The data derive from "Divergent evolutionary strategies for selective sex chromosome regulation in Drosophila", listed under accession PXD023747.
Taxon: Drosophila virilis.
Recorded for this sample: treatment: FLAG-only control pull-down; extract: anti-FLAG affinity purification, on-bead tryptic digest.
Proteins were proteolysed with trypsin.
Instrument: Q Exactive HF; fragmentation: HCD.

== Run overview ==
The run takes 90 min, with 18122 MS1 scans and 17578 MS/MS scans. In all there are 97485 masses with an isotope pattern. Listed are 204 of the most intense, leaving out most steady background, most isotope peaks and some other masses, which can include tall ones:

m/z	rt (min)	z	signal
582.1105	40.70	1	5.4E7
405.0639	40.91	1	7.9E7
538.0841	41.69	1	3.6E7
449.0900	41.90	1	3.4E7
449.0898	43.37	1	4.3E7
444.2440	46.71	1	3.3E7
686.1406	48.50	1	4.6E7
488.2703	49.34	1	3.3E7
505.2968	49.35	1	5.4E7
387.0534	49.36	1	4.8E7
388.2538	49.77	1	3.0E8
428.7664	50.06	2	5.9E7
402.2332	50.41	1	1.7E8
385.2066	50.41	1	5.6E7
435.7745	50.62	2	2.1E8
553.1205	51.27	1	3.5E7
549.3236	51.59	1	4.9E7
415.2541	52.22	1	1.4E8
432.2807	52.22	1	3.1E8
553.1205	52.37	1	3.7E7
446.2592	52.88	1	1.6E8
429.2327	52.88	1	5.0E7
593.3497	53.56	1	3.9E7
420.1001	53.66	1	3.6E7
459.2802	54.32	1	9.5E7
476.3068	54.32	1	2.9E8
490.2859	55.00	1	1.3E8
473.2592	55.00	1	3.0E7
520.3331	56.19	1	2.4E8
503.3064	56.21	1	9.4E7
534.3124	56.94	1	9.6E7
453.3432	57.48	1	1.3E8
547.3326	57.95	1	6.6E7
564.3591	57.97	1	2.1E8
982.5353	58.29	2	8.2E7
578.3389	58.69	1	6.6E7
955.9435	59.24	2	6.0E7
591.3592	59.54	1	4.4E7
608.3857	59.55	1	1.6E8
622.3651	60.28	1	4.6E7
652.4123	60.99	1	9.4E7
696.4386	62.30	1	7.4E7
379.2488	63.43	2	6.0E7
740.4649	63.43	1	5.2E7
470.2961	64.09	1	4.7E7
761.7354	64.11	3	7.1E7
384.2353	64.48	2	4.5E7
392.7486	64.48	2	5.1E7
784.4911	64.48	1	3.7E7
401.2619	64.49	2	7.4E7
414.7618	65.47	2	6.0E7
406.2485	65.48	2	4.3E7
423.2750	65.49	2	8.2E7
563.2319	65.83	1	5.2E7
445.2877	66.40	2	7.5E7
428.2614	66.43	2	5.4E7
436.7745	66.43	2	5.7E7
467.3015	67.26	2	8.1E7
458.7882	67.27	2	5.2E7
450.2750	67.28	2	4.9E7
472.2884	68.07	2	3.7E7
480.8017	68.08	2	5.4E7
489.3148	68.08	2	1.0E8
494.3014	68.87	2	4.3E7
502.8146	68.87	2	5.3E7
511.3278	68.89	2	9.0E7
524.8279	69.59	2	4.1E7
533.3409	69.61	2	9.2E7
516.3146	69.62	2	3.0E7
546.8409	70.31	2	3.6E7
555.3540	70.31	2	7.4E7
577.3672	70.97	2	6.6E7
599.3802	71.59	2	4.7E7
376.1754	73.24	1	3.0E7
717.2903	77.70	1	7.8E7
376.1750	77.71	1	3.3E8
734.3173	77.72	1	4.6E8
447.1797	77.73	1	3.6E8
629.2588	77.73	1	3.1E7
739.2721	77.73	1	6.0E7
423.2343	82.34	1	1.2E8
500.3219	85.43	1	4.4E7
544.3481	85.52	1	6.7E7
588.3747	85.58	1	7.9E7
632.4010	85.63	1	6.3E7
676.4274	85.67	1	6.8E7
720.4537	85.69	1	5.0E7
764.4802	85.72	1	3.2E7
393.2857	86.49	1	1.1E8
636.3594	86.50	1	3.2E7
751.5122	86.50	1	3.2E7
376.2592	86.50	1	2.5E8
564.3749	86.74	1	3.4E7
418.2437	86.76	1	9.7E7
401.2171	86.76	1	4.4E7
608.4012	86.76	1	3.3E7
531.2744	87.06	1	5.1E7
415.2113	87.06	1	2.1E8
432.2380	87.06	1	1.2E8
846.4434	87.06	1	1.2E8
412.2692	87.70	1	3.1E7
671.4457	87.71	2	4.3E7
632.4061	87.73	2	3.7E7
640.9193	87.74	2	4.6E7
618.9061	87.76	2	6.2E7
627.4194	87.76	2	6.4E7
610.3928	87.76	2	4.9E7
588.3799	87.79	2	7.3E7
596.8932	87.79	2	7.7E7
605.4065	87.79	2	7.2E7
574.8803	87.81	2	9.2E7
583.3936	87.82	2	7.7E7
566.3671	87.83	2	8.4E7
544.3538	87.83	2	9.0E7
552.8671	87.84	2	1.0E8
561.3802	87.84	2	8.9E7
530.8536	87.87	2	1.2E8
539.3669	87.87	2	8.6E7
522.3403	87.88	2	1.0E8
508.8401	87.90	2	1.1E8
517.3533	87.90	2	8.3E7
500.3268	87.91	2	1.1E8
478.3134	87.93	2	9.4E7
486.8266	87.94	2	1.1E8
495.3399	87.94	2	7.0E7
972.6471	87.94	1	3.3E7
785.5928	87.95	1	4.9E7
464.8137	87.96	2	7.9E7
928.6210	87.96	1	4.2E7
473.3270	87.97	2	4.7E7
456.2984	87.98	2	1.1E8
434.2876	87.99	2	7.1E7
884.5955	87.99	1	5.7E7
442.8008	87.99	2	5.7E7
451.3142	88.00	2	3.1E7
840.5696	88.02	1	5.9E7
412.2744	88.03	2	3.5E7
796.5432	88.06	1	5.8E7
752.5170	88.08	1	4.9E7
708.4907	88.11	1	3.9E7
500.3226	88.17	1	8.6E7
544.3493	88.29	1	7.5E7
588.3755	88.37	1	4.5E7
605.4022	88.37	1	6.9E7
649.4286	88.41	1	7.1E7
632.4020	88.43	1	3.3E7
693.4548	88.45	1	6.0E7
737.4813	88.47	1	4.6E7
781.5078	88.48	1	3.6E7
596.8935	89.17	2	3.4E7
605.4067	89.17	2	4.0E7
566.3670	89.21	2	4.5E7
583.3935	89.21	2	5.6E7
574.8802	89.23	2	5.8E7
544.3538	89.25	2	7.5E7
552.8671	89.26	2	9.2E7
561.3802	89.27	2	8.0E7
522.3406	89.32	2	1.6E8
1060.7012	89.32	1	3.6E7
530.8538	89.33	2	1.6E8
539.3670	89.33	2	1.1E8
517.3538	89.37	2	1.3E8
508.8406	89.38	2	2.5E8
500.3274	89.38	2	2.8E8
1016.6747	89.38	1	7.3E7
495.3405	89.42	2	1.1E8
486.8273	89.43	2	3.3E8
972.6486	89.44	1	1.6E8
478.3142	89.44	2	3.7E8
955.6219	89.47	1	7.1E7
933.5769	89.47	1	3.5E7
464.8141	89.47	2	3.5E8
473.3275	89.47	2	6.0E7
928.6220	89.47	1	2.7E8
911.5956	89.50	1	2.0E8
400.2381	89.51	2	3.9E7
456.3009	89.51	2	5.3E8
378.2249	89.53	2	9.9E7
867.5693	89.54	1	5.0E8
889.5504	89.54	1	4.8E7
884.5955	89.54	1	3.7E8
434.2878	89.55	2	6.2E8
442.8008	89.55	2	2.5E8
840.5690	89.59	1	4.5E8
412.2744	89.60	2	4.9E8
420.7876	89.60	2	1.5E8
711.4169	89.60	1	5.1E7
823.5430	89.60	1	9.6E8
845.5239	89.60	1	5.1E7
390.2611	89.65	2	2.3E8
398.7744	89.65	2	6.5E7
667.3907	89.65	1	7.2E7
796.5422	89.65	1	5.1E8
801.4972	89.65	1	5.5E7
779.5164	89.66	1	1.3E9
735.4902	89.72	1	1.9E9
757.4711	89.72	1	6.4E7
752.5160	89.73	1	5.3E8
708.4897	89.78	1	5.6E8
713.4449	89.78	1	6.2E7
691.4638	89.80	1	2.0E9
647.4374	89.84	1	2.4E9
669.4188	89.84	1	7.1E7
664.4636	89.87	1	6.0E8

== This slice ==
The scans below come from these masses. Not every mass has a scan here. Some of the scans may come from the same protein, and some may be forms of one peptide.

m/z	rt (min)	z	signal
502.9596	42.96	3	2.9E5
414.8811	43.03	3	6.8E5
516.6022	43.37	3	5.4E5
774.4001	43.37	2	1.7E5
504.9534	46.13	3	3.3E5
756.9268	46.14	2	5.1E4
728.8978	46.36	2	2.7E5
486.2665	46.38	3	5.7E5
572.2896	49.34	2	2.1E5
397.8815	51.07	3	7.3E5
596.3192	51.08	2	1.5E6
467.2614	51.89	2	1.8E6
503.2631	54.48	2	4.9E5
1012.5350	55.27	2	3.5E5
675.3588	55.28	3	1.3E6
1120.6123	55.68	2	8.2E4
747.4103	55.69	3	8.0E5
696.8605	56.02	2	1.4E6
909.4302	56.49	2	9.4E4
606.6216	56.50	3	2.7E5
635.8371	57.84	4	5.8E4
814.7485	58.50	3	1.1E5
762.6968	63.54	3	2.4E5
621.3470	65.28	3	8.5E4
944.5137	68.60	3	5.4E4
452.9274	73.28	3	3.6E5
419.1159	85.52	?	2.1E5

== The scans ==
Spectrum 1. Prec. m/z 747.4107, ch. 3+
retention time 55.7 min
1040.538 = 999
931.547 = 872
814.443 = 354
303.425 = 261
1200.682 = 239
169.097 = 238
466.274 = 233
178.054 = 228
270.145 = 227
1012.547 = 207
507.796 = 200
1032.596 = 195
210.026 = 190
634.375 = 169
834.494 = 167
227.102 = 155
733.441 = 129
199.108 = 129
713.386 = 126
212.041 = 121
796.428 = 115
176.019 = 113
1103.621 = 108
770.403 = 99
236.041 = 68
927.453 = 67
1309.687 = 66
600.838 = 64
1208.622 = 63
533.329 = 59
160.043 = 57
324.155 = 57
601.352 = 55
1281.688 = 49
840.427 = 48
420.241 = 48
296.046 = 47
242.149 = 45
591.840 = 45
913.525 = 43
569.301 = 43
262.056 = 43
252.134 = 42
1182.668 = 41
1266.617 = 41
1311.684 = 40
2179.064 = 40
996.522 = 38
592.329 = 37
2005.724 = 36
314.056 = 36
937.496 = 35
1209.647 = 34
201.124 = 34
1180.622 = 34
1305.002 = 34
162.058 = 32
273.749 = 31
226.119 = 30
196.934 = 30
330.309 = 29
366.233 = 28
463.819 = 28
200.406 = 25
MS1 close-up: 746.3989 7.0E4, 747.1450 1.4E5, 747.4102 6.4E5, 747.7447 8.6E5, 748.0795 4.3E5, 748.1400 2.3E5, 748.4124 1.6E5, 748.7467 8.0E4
Marked peaks:
420.241: y4+
533.329: y5+
634.375: y6+
733.441: y7+
834.494: y8+
931.547: y9+
466.274: y9++
1032.596: y10+
1103.621: y11+
1200.682: y12+
600.838: y12++
201.124: b2+
713.386: b7+
814.443: b8+
1040.538: b10+
569.301: b11++
1208.622: b12+
1309.687: b13+
913.525: y9-H2O+
507.796: y10-H2O++
1182.668: y12-H2O+
591.840: y12-H2O++
592.329: y12-NH3++
796.428: b8-H2O+
1012.547: a10+
169.097: internal-PA
199.108: internal-TP
227.102: internal-PE
252.134: internal-PAT-H2O
270.145: internal-PAT
324.155: internal-PEP
ID: LSVARGETPEPATPTVTLSSVK
ID confidence: 99%
Alternatives: nothing close
From: Uncharacterized protein, isoform A (Dvir\GJ23558, B4LW50)

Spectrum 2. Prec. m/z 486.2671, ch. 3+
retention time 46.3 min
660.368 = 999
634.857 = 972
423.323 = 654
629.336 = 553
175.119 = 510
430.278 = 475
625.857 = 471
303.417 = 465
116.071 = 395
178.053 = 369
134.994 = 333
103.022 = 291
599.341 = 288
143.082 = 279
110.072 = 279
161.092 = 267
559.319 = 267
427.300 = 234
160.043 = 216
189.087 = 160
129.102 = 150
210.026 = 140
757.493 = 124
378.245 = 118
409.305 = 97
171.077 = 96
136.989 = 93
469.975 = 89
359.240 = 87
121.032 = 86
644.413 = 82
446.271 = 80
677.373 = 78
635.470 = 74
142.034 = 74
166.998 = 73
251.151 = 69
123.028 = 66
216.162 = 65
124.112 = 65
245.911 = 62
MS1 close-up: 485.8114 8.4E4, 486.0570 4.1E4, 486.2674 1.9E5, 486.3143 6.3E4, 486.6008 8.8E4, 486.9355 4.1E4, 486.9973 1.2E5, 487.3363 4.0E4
Marked peaks:
175.119: y1+
359.240: y3+
430.278: y4+
559.319: y5+
660.368: y6+
599.341: y11++
634.857: y12++
189.087: b2+
629.336: b6+
625.857: y12-H2O++
171.077: b2-H2O+
161.092: a2+
143.082: internal-AA
ID: STAVRNPATEAALR
ID confidence: 99%
Alternatives: nothing close
From: Uncharacterized protein, isoform A (Dvir\GJ23558, B4LW50)

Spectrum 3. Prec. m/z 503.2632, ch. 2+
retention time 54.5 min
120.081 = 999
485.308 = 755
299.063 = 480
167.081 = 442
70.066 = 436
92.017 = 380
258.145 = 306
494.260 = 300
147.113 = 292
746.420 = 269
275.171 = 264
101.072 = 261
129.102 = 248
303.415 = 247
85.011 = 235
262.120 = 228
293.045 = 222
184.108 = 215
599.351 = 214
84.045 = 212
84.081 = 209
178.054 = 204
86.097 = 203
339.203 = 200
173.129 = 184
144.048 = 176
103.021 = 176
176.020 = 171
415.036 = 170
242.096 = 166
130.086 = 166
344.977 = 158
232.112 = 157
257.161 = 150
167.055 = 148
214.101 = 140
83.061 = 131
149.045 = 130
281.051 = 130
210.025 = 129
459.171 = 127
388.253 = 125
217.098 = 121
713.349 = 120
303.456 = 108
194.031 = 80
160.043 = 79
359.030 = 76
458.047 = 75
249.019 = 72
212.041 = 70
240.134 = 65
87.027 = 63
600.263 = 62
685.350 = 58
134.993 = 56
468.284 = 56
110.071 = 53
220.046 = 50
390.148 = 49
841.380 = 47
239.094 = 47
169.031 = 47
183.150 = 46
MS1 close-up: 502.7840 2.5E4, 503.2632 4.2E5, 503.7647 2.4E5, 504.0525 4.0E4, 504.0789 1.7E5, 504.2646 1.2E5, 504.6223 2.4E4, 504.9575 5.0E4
Marked peaks:
147.113: y1+
275.171: y2+
388.253: y3+
485.308: y4+
599.351: y5+
746.420: y6+
129.102: y1-H2O+
130.086: y1-NH3+
257.161: y2-H2O+
258.145: y2-NH3+
468.284: y4-NH3+
242.096: b2-H2O+
390.148: b3-NH3+
600.263: b5-H2O+
713.349: b6-H2O+
101.072: a1+
232.112: a2+
494.260: p-H2O++
262.120: internal-FN
339.203: internal-PLQ
70.066: immonium P
84.045: immonium Q-NH3
84.081: immonium K-NH3
86.097: immonium L/I
120.081: immonium F
ID: QMFNPLQK
ID confidence: 99%
Alternatives: nothing close
From: Uncharacterized protein, isoform A (Dvir\GJ23558, B4LW50)

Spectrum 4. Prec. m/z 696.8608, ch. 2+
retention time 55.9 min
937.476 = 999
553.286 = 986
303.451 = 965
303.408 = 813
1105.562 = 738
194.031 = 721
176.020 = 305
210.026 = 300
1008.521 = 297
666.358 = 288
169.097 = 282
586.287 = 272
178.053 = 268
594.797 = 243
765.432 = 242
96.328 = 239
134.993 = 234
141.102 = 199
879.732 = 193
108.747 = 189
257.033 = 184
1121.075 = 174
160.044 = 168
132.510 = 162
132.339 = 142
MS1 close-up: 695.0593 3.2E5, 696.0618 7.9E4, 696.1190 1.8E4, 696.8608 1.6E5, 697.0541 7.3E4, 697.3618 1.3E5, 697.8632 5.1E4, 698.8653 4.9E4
Marked peaks:
666.358: y6+
765.432: y7+
937.476: y9+
1008.521: y10+
1105.562: y11+
553.286: y11++
594.797: y12-H2O++
169.097: b2-H2O+
ID: VSTPAGDVYSLAGR
ID confidence: 90%
Alternatives: nothing close
From: Uncharacterized protein, isoform A (Dvir\GJ23558, B4LW50)

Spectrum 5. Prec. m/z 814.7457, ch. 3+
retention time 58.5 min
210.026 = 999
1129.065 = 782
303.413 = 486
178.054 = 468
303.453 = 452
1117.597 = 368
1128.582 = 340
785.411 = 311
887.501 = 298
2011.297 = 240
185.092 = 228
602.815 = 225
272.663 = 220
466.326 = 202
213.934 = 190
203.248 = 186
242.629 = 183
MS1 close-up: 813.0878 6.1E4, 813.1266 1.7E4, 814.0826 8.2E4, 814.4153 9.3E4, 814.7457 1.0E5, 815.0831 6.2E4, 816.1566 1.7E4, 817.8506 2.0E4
Marked peaks:
887.501: y8+
1117.597: y10+
1128.582: y21++
185.092: b2+
ID: SPPEDTQIAAAEITESETPLKGR as its M+2 isotope
ID confidence: 55%
Alternatives: other (prob. 45%)
From: Guanine nucleotide-binding protein-like 3 homolog (Dvir\GJ10591, B4M5J2), if the peptide is right

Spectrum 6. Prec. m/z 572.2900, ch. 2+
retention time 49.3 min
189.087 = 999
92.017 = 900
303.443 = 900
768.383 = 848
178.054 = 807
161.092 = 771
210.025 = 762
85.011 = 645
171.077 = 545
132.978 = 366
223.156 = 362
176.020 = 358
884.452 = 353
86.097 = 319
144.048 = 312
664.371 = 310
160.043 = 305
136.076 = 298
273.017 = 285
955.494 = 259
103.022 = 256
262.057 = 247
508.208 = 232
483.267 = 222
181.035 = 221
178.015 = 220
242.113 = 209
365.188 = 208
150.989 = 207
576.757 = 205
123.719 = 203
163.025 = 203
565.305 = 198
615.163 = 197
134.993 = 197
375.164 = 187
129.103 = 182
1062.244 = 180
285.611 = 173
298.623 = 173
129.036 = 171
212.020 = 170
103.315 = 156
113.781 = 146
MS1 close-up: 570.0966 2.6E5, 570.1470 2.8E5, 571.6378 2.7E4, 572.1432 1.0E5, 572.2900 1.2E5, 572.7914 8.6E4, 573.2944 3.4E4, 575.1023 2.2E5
Marked peaks:
365.188: y3+
565.305: y5+
664.371: y6+
884.452: y8+
955.494: y9+
189.087: b2+
129.103: y1-H2O+
171.077: b2-H2O+
242.113: b3-H2O+
161.092: a2+
136.076: immonium Y
ID: TSAGYVTVMSK
ID confidence: 99%
Alternatives: nothing close
From: Uncharacterized protein, isoform A (Dvir\GJ23558, B4LW50)

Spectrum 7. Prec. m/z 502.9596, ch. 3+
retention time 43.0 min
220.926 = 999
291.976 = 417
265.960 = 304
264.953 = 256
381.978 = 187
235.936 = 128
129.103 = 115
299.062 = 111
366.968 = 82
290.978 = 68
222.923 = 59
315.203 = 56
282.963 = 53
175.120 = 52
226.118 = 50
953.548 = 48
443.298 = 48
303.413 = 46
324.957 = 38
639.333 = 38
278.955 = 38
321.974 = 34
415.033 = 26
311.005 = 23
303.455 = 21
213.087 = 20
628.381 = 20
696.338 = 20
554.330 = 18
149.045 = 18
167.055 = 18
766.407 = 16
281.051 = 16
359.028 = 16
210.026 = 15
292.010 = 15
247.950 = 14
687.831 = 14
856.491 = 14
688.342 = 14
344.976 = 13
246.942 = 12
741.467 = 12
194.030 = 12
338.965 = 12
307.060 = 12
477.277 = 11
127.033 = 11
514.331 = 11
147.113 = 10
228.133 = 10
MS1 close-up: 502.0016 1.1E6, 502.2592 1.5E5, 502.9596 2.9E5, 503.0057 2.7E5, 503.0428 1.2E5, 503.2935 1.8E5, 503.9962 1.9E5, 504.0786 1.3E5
Marked peaks:
147.113: y1+
315.203: y3+
443.298: y4+
514.331: y5+
628.381: y6+
741.467: y7+
856.491: y8+
953.548: y9+
477.277: y9++
554.330: b5+
766.407: b7+
129.103: y1-H2O+
ID: KLSPQPDINAKPAK
ID confidence: 90%
Alternatives: nothing close
From: Uncharacterized protein, isoform A (Dvir\GJ23558, B4LW50)

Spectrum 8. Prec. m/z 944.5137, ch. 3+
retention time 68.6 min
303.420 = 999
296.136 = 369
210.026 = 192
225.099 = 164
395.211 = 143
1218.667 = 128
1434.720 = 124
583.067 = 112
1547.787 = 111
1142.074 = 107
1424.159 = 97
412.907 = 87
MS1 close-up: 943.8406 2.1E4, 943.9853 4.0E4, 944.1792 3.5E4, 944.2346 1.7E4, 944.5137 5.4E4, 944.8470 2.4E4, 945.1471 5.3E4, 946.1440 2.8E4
Marked peaks:
1218.667: y12+
1434.720: y14+
1547.787: y15+
225.099: b2+
296.136: b3+
395.211: b4+
ID: SHAVFSVVLTQILTDQATGVSGEKVSR as its M+2 isotope
ID confidence: 60%
Alternatives: other (prob. 40%)
From: Uncharacterized protein, isoform C (Dvir\GJ19868, B4LP34), if the peptide is right

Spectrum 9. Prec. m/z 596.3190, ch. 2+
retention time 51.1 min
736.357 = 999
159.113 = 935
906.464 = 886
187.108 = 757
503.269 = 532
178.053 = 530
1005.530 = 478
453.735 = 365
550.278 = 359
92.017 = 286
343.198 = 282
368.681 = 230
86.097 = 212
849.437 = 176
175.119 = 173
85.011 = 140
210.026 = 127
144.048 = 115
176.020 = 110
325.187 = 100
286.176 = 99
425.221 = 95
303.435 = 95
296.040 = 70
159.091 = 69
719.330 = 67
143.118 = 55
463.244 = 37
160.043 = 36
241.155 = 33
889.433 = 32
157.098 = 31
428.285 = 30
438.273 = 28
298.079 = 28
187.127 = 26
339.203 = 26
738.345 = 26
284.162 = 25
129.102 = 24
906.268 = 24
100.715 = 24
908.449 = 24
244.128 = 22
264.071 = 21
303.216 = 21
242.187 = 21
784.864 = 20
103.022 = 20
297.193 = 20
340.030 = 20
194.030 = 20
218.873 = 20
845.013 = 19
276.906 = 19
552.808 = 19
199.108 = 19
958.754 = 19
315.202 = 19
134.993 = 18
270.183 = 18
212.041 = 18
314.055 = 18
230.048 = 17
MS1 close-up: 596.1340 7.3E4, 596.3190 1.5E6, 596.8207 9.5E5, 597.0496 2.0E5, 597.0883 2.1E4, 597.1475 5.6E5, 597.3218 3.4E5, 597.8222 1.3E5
Marked peaks:
175.119: y1+
303.216: y2+
463.244: y3+
550.278: y4+
736.357: y5+
368.681: y5++
849.437: y6+
425.221: y6++
906.464: y7+
453.735: y7++
1005.530: y8+
503.269: y8++
552.808: y9++
187.108: b2+
286.176: b3+
343.198: b4+
889.433: b8+
719.330: y5-NH3+
325.187: b4-H2O+
438.273: b5-H2O+
159.113: a2+
315.202: a4+
129.102: internal-VG-CO
157.098: internal-VG
270.183: internal-VGI
86.097: immonium L/I
159.091: immonium W
ID: SVVGIWSC[Carbamidomethyl]KR
ID confidence: 99%
Alternatives: nothing close
From: 60S ribosomal protein L37a (Dvir\GJ17297, B4LUF1)

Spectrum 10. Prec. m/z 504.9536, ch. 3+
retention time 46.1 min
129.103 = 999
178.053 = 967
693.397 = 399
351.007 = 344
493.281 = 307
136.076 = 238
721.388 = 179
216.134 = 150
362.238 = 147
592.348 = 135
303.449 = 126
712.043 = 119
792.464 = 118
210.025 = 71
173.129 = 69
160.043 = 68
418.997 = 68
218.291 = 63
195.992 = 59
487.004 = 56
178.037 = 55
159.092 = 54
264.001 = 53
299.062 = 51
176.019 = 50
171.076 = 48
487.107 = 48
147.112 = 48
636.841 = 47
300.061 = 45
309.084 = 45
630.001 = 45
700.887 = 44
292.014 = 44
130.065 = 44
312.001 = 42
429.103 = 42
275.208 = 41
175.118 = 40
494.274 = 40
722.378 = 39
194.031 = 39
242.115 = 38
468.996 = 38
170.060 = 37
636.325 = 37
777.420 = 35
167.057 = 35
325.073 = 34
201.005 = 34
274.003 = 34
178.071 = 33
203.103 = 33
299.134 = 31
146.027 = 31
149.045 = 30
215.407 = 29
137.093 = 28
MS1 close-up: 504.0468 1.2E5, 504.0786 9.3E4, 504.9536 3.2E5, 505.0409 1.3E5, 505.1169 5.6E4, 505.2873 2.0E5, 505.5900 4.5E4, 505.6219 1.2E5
Marked peaks:
147.112: y1+
275.208: y2+
362.238: y3+
493.281: y4+
592.348: y5+
693.397: y6+
792.464: y7+
721.388: b7+
129.103: y1-H2O+
136.076: immonium Y
ID: IKTSAGYVTVMSKK
ID confidence: 99%
Alternatives: nothing close
From: Uncharacterized protein, isoform A (Dvir\GJ23558, B4LW50)

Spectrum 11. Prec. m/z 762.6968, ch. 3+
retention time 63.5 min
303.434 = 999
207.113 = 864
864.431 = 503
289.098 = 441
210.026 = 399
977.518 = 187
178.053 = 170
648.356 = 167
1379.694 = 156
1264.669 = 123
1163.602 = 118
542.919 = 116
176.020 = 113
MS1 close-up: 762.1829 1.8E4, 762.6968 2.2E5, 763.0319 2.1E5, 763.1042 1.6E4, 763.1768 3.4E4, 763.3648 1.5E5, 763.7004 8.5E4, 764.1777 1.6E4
Marked peaks:
648.356: y5+
864.431: y7+
977.518: y8+
1264.669: y11+
1379.694: y12+
207.113: a2+
289.098: internal-C[Carbamidomethyl]GA
ID: SFC[Carbamidomethyl]GAVDGLDTSVLSEMQNKK
ID confidence: 90%
Alternatives: nothing close
From: Uncharacterized protein, isoform A (Dvir\GJ23558, B4LW50)

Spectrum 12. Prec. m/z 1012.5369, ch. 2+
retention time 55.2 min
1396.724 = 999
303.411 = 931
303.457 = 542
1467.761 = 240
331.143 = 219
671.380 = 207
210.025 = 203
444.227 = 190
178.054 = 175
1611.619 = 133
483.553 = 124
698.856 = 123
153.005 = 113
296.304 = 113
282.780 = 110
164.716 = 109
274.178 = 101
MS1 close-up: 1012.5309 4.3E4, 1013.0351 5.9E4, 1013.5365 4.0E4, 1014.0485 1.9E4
Marked peaks:
671.380: y6+
1396.724: y13+
698.856: y13++
1467.761: y14+
331.143: b3+
444.227: b4+
ID: AMQLLAPDAANKEPQSLAR
ID confidence: 90%
Alternatives: nothing close
From: Uncharacterized protein, isoform A (Dvir\GJ23558, B4LW50)

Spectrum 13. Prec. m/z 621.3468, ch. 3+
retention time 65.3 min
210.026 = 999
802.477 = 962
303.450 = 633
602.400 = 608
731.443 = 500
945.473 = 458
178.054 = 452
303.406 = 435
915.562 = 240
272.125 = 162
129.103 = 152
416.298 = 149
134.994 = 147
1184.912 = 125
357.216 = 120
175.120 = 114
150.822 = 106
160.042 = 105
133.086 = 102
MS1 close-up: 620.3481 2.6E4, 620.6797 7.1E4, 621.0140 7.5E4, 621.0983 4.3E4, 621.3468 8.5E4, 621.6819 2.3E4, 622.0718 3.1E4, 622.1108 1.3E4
Marked peaks:
175.120: y1+
416.298: y3+
602.400: y5+
731.443: y6+
802.477: y7+
915.562: y8+
272.125: b3+
945.473: b9+
357.216: y6-H2O++
129.103: a2+
ID: VGDVKDPFSIAESVLKR as its M+2 isotope
ID confidence: 90%
Alternatives: nothing close
From: Guanine nucleotide-binding protein-like 3 homolog (Dvir\GJ10591, B4M5J2)

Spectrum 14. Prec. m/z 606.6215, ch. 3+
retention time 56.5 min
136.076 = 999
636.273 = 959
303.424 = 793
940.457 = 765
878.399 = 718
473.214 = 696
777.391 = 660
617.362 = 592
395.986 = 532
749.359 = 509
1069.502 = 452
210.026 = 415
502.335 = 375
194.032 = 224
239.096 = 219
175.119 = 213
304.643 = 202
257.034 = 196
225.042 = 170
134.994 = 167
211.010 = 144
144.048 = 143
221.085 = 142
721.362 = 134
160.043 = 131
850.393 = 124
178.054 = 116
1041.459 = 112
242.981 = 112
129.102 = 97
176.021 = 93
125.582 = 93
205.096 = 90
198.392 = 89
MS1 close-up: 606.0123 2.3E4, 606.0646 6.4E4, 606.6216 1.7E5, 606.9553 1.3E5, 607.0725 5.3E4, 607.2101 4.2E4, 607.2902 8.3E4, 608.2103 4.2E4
Marked peaks:
175.119: y1+
502.335: y4+
617.362: y5+
777.391: y6+
940.457: y7+
1069.502: y8+
473.214: b4+
636.273: b5+
749.359: b6+
878.399: b7+
1041.459: b8+
721.362: a6+
136.076: immonium Y
ID: SRNDYIEYC[Carbamidomethyl]DTLIR
ID confidence: 99%
Alternatives: nothing close
From: Uncharacterized protein, isoform A (Dvir\GJ23558, B4LW50)

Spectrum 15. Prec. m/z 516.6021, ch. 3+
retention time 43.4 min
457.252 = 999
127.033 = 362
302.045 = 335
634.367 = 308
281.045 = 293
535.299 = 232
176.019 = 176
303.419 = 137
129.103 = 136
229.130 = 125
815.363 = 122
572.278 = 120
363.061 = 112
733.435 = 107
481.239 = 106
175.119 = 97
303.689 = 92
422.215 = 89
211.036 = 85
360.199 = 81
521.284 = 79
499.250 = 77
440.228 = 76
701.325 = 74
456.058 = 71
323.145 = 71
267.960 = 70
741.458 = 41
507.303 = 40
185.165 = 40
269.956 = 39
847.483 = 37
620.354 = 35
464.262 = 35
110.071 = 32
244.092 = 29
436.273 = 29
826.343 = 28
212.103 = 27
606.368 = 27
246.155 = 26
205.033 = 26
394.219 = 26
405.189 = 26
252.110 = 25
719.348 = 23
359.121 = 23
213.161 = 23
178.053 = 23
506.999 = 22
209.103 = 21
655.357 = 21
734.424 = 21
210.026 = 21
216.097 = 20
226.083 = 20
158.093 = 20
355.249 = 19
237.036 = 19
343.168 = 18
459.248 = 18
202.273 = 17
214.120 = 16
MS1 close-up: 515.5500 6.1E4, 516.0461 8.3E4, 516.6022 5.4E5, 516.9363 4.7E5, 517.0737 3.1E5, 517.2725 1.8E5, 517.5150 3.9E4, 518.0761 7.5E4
Marked peaks:
175.119: y1+
246.155: y2+
360.199: y3+
457.252: y4+
229.130: y4++
572.278: y5+
701.325: y6+
815.363: y7+
213.161: b2+
464.262: b4+
535.299: b5+
634.367: b6+
733.435: b7+
847.483: b8+
158.093: y1-NH3+
343.168: y3-NH3+
440.228: y4-NH3+
185.165: a2+
507.303: a5+
606.368: a6+
209.103: internal-HA
212.103: internal-PN
214.120: internal-VN
216.097: internal-NE-CO
226.083: internal-NE-H2O
244.092: internal-NE
252.110: internal-NH
323.145: internal-NHA
359.121: internal-NED
422.215: internal-VNHA
110.071: immonium H
ID: IVNHAVVNEDPNAR
ID confidence: 99%
Alternatives: nothing close
From: Uncharacterized protein, isoform C (Dvir\GJ19868, B4LP34)

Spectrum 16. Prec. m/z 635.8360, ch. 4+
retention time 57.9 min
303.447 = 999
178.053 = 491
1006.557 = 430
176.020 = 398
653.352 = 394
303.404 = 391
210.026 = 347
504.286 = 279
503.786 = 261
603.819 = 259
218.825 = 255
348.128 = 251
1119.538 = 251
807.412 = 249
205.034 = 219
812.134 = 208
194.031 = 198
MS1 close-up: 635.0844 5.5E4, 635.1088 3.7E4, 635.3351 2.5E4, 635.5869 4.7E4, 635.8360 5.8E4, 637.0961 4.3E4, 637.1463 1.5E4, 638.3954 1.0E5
Marked peaks:
1006.557: y8+
503.786: y8++
603.819: y10++
653.352: y11++
1119.538: b11+
504.286: y8++ isotope
ID: TAAFKASEPSEIVEAPHSFIIHR as its M+3 isotope
ID confidence: 60%
Alternatives: other (prob. 40%)
From: Brix domain-containing protein (Dvir\GJ23500, B4LWU8), if the peptide is right

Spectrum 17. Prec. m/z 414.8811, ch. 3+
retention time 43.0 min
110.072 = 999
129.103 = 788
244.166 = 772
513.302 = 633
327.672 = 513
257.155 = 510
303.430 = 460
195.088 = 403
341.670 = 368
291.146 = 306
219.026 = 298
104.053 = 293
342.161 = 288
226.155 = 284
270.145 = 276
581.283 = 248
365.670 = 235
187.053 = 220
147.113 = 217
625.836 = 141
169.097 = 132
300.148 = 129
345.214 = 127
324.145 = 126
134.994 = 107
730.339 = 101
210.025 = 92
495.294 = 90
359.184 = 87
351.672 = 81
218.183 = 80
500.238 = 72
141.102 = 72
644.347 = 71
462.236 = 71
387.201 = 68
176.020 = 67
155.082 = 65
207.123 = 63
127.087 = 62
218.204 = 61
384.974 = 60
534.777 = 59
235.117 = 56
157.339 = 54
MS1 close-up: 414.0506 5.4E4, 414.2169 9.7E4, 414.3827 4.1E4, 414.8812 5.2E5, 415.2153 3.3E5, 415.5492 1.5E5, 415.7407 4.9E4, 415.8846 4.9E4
Marked peaks:
147.113: y1+
244.166: y2+
345.214: y3+
513.302: y5+
257.155: y5++
644.347: y6+
387.201: y7++
195.088: b2+
342.161: b3+
300.148: b5++
730.339: b6+
365.670: b6++
500.238: b9++
129.103: y1-H2O+
226.155: y2-H2O+
495.294: y5-H2O+
324.145: b3-H2O+
581.283: b5-H2O+
291.146: b5-H2O++
141.102: internal-PA-CO
169.097: internal-PA
270.145: internal-PAT
462.236: internal-GFKE
104.053: immonium M
110.072: immonium H
ID: HGFKEMPATPK
ID confidence: 99%
Alternatives: nothing close
From: Uncharacterized protein, isoform A (Dvir\GJ23558, B4LW50)

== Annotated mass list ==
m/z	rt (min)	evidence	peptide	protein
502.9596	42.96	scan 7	KLSPQPDINAKPAK	Uncharacterized protein, isoform A (B4LW50)
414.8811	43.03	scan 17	HGFKEMPATPK	Uncharacterized protein, isoform A (B4LW50)
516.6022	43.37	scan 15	IVNHAVVNEDPNAR	Uncharacterized protein, isoform C (B4LP34)
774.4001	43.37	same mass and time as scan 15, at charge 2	IVNHAVVNEDPNAR	Uncharacterized protein, isoform C (B4LP34)
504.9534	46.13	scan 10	IKTSAGYVTVMSKK	Uncharacterized protein, isoform A (B4LW50)
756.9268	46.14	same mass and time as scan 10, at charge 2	IKTSAGYVTVMSKK	Uncharacterized protein, isoform A (B4LW50)
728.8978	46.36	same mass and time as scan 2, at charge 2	STAVRNPATEAALR	Uncharacterized protein, isoform A (B4LW50)
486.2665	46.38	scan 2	STAVRNPATEAALR	Uncharacterized protein, isoform A (B4LW50)
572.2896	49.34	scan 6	TSAGYVTVMSK	Uncharacterized protein, isoform A (B4LW50)
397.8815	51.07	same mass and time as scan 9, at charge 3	SVVGIWSC[Carbamidomethyl]KR	60S ribosomal protein L37a (B4LUF1)
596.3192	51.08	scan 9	SVVGIWSC[Carbamidomethyl]KR	60S ribosomal protein L37a (B4LUF1)
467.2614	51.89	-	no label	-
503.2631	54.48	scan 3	QMFNPLQK	Uncharacterized protein, isoform A (B4LW50)
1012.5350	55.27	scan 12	AMQLLAPDAANKEPQSLAR	Uncharacterized protein, isoform A (B4LW50)
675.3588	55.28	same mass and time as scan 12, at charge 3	AMQLLAPDAANKEPQSLAR	Uncharacterized protein, isoform A (B4LW50)
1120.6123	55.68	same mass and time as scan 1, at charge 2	LSVARGETPEPATPTVTLSSVK	Uncharacterized protein, isoform A (B4LW50)
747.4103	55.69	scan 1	LSVARGETPEPATPTVTLSSVK	Uncharacterized protein, isoform A (B4LW50)
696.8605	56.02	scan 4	VSTPAGDVYSLAGR	Uncharacterized protein, isoform A (B4LW50)
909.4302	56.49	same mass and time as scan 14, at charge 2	SRNDYIEYC[Carbamidomethyl]DTLIR	Uncharacterized protein, isoform A (B4LW50)
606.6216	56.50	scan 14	SRNDYIEYC[Carbamidomethyl]DTLIR	Uncharacterized protein, isoform A (B4LW50)
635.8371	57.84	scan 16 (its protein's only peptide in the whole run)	TAAFKASEPSEIVEAPHSFIIHR as its M+3 isotope (uncertain)	Brix domain-containing protein (B4LWU8), if the peptide is right (rests on one peptide)
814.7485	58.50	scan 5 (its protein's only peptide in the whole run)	SPPEDTQIAAAEITESETPLKGR as its M+2 isotope (uncertain)	Guanine nucleotide-binding protein-like 3 homolog (B4M5J2), if the peptide is right (rests on one peptide)
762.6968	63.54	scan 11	SFC[Carbamidomethyl]GAVDGLDTSVLSEMQNKK	Uncharacterized protein, isoform A (B4LW50)
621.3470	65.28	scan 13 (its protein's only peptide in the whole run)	VGDVKDPFSIAESVLKR as its M+2 isotope	Guanine nucleotide-binding protein-like 3 homolog (B4M5J2) (rests on one peptide)
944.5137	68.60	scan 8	SHAVFSVVLTQILTDQATGVSGEKVSR as its M+2 isotope (uncertain)	Uncharacterized protein, isoform C (B4LP34), if the peptide is right
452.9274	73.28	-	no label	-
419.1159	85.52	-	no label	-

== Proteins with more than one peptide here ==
- Scans 1, 2, 3, 4, 6, 7, 10, 11, 12, 14 and 17: 11 peptides of Uncharacterized protein, isoform A (Dvir\GJ23558, B4LW50). These scans cover residues 66-87, 382-395, 903-910, 969-989, 1038-1051, 1125-1157, 1193-1206, 1244-1254 and 1260-1273 of its 1284 residues.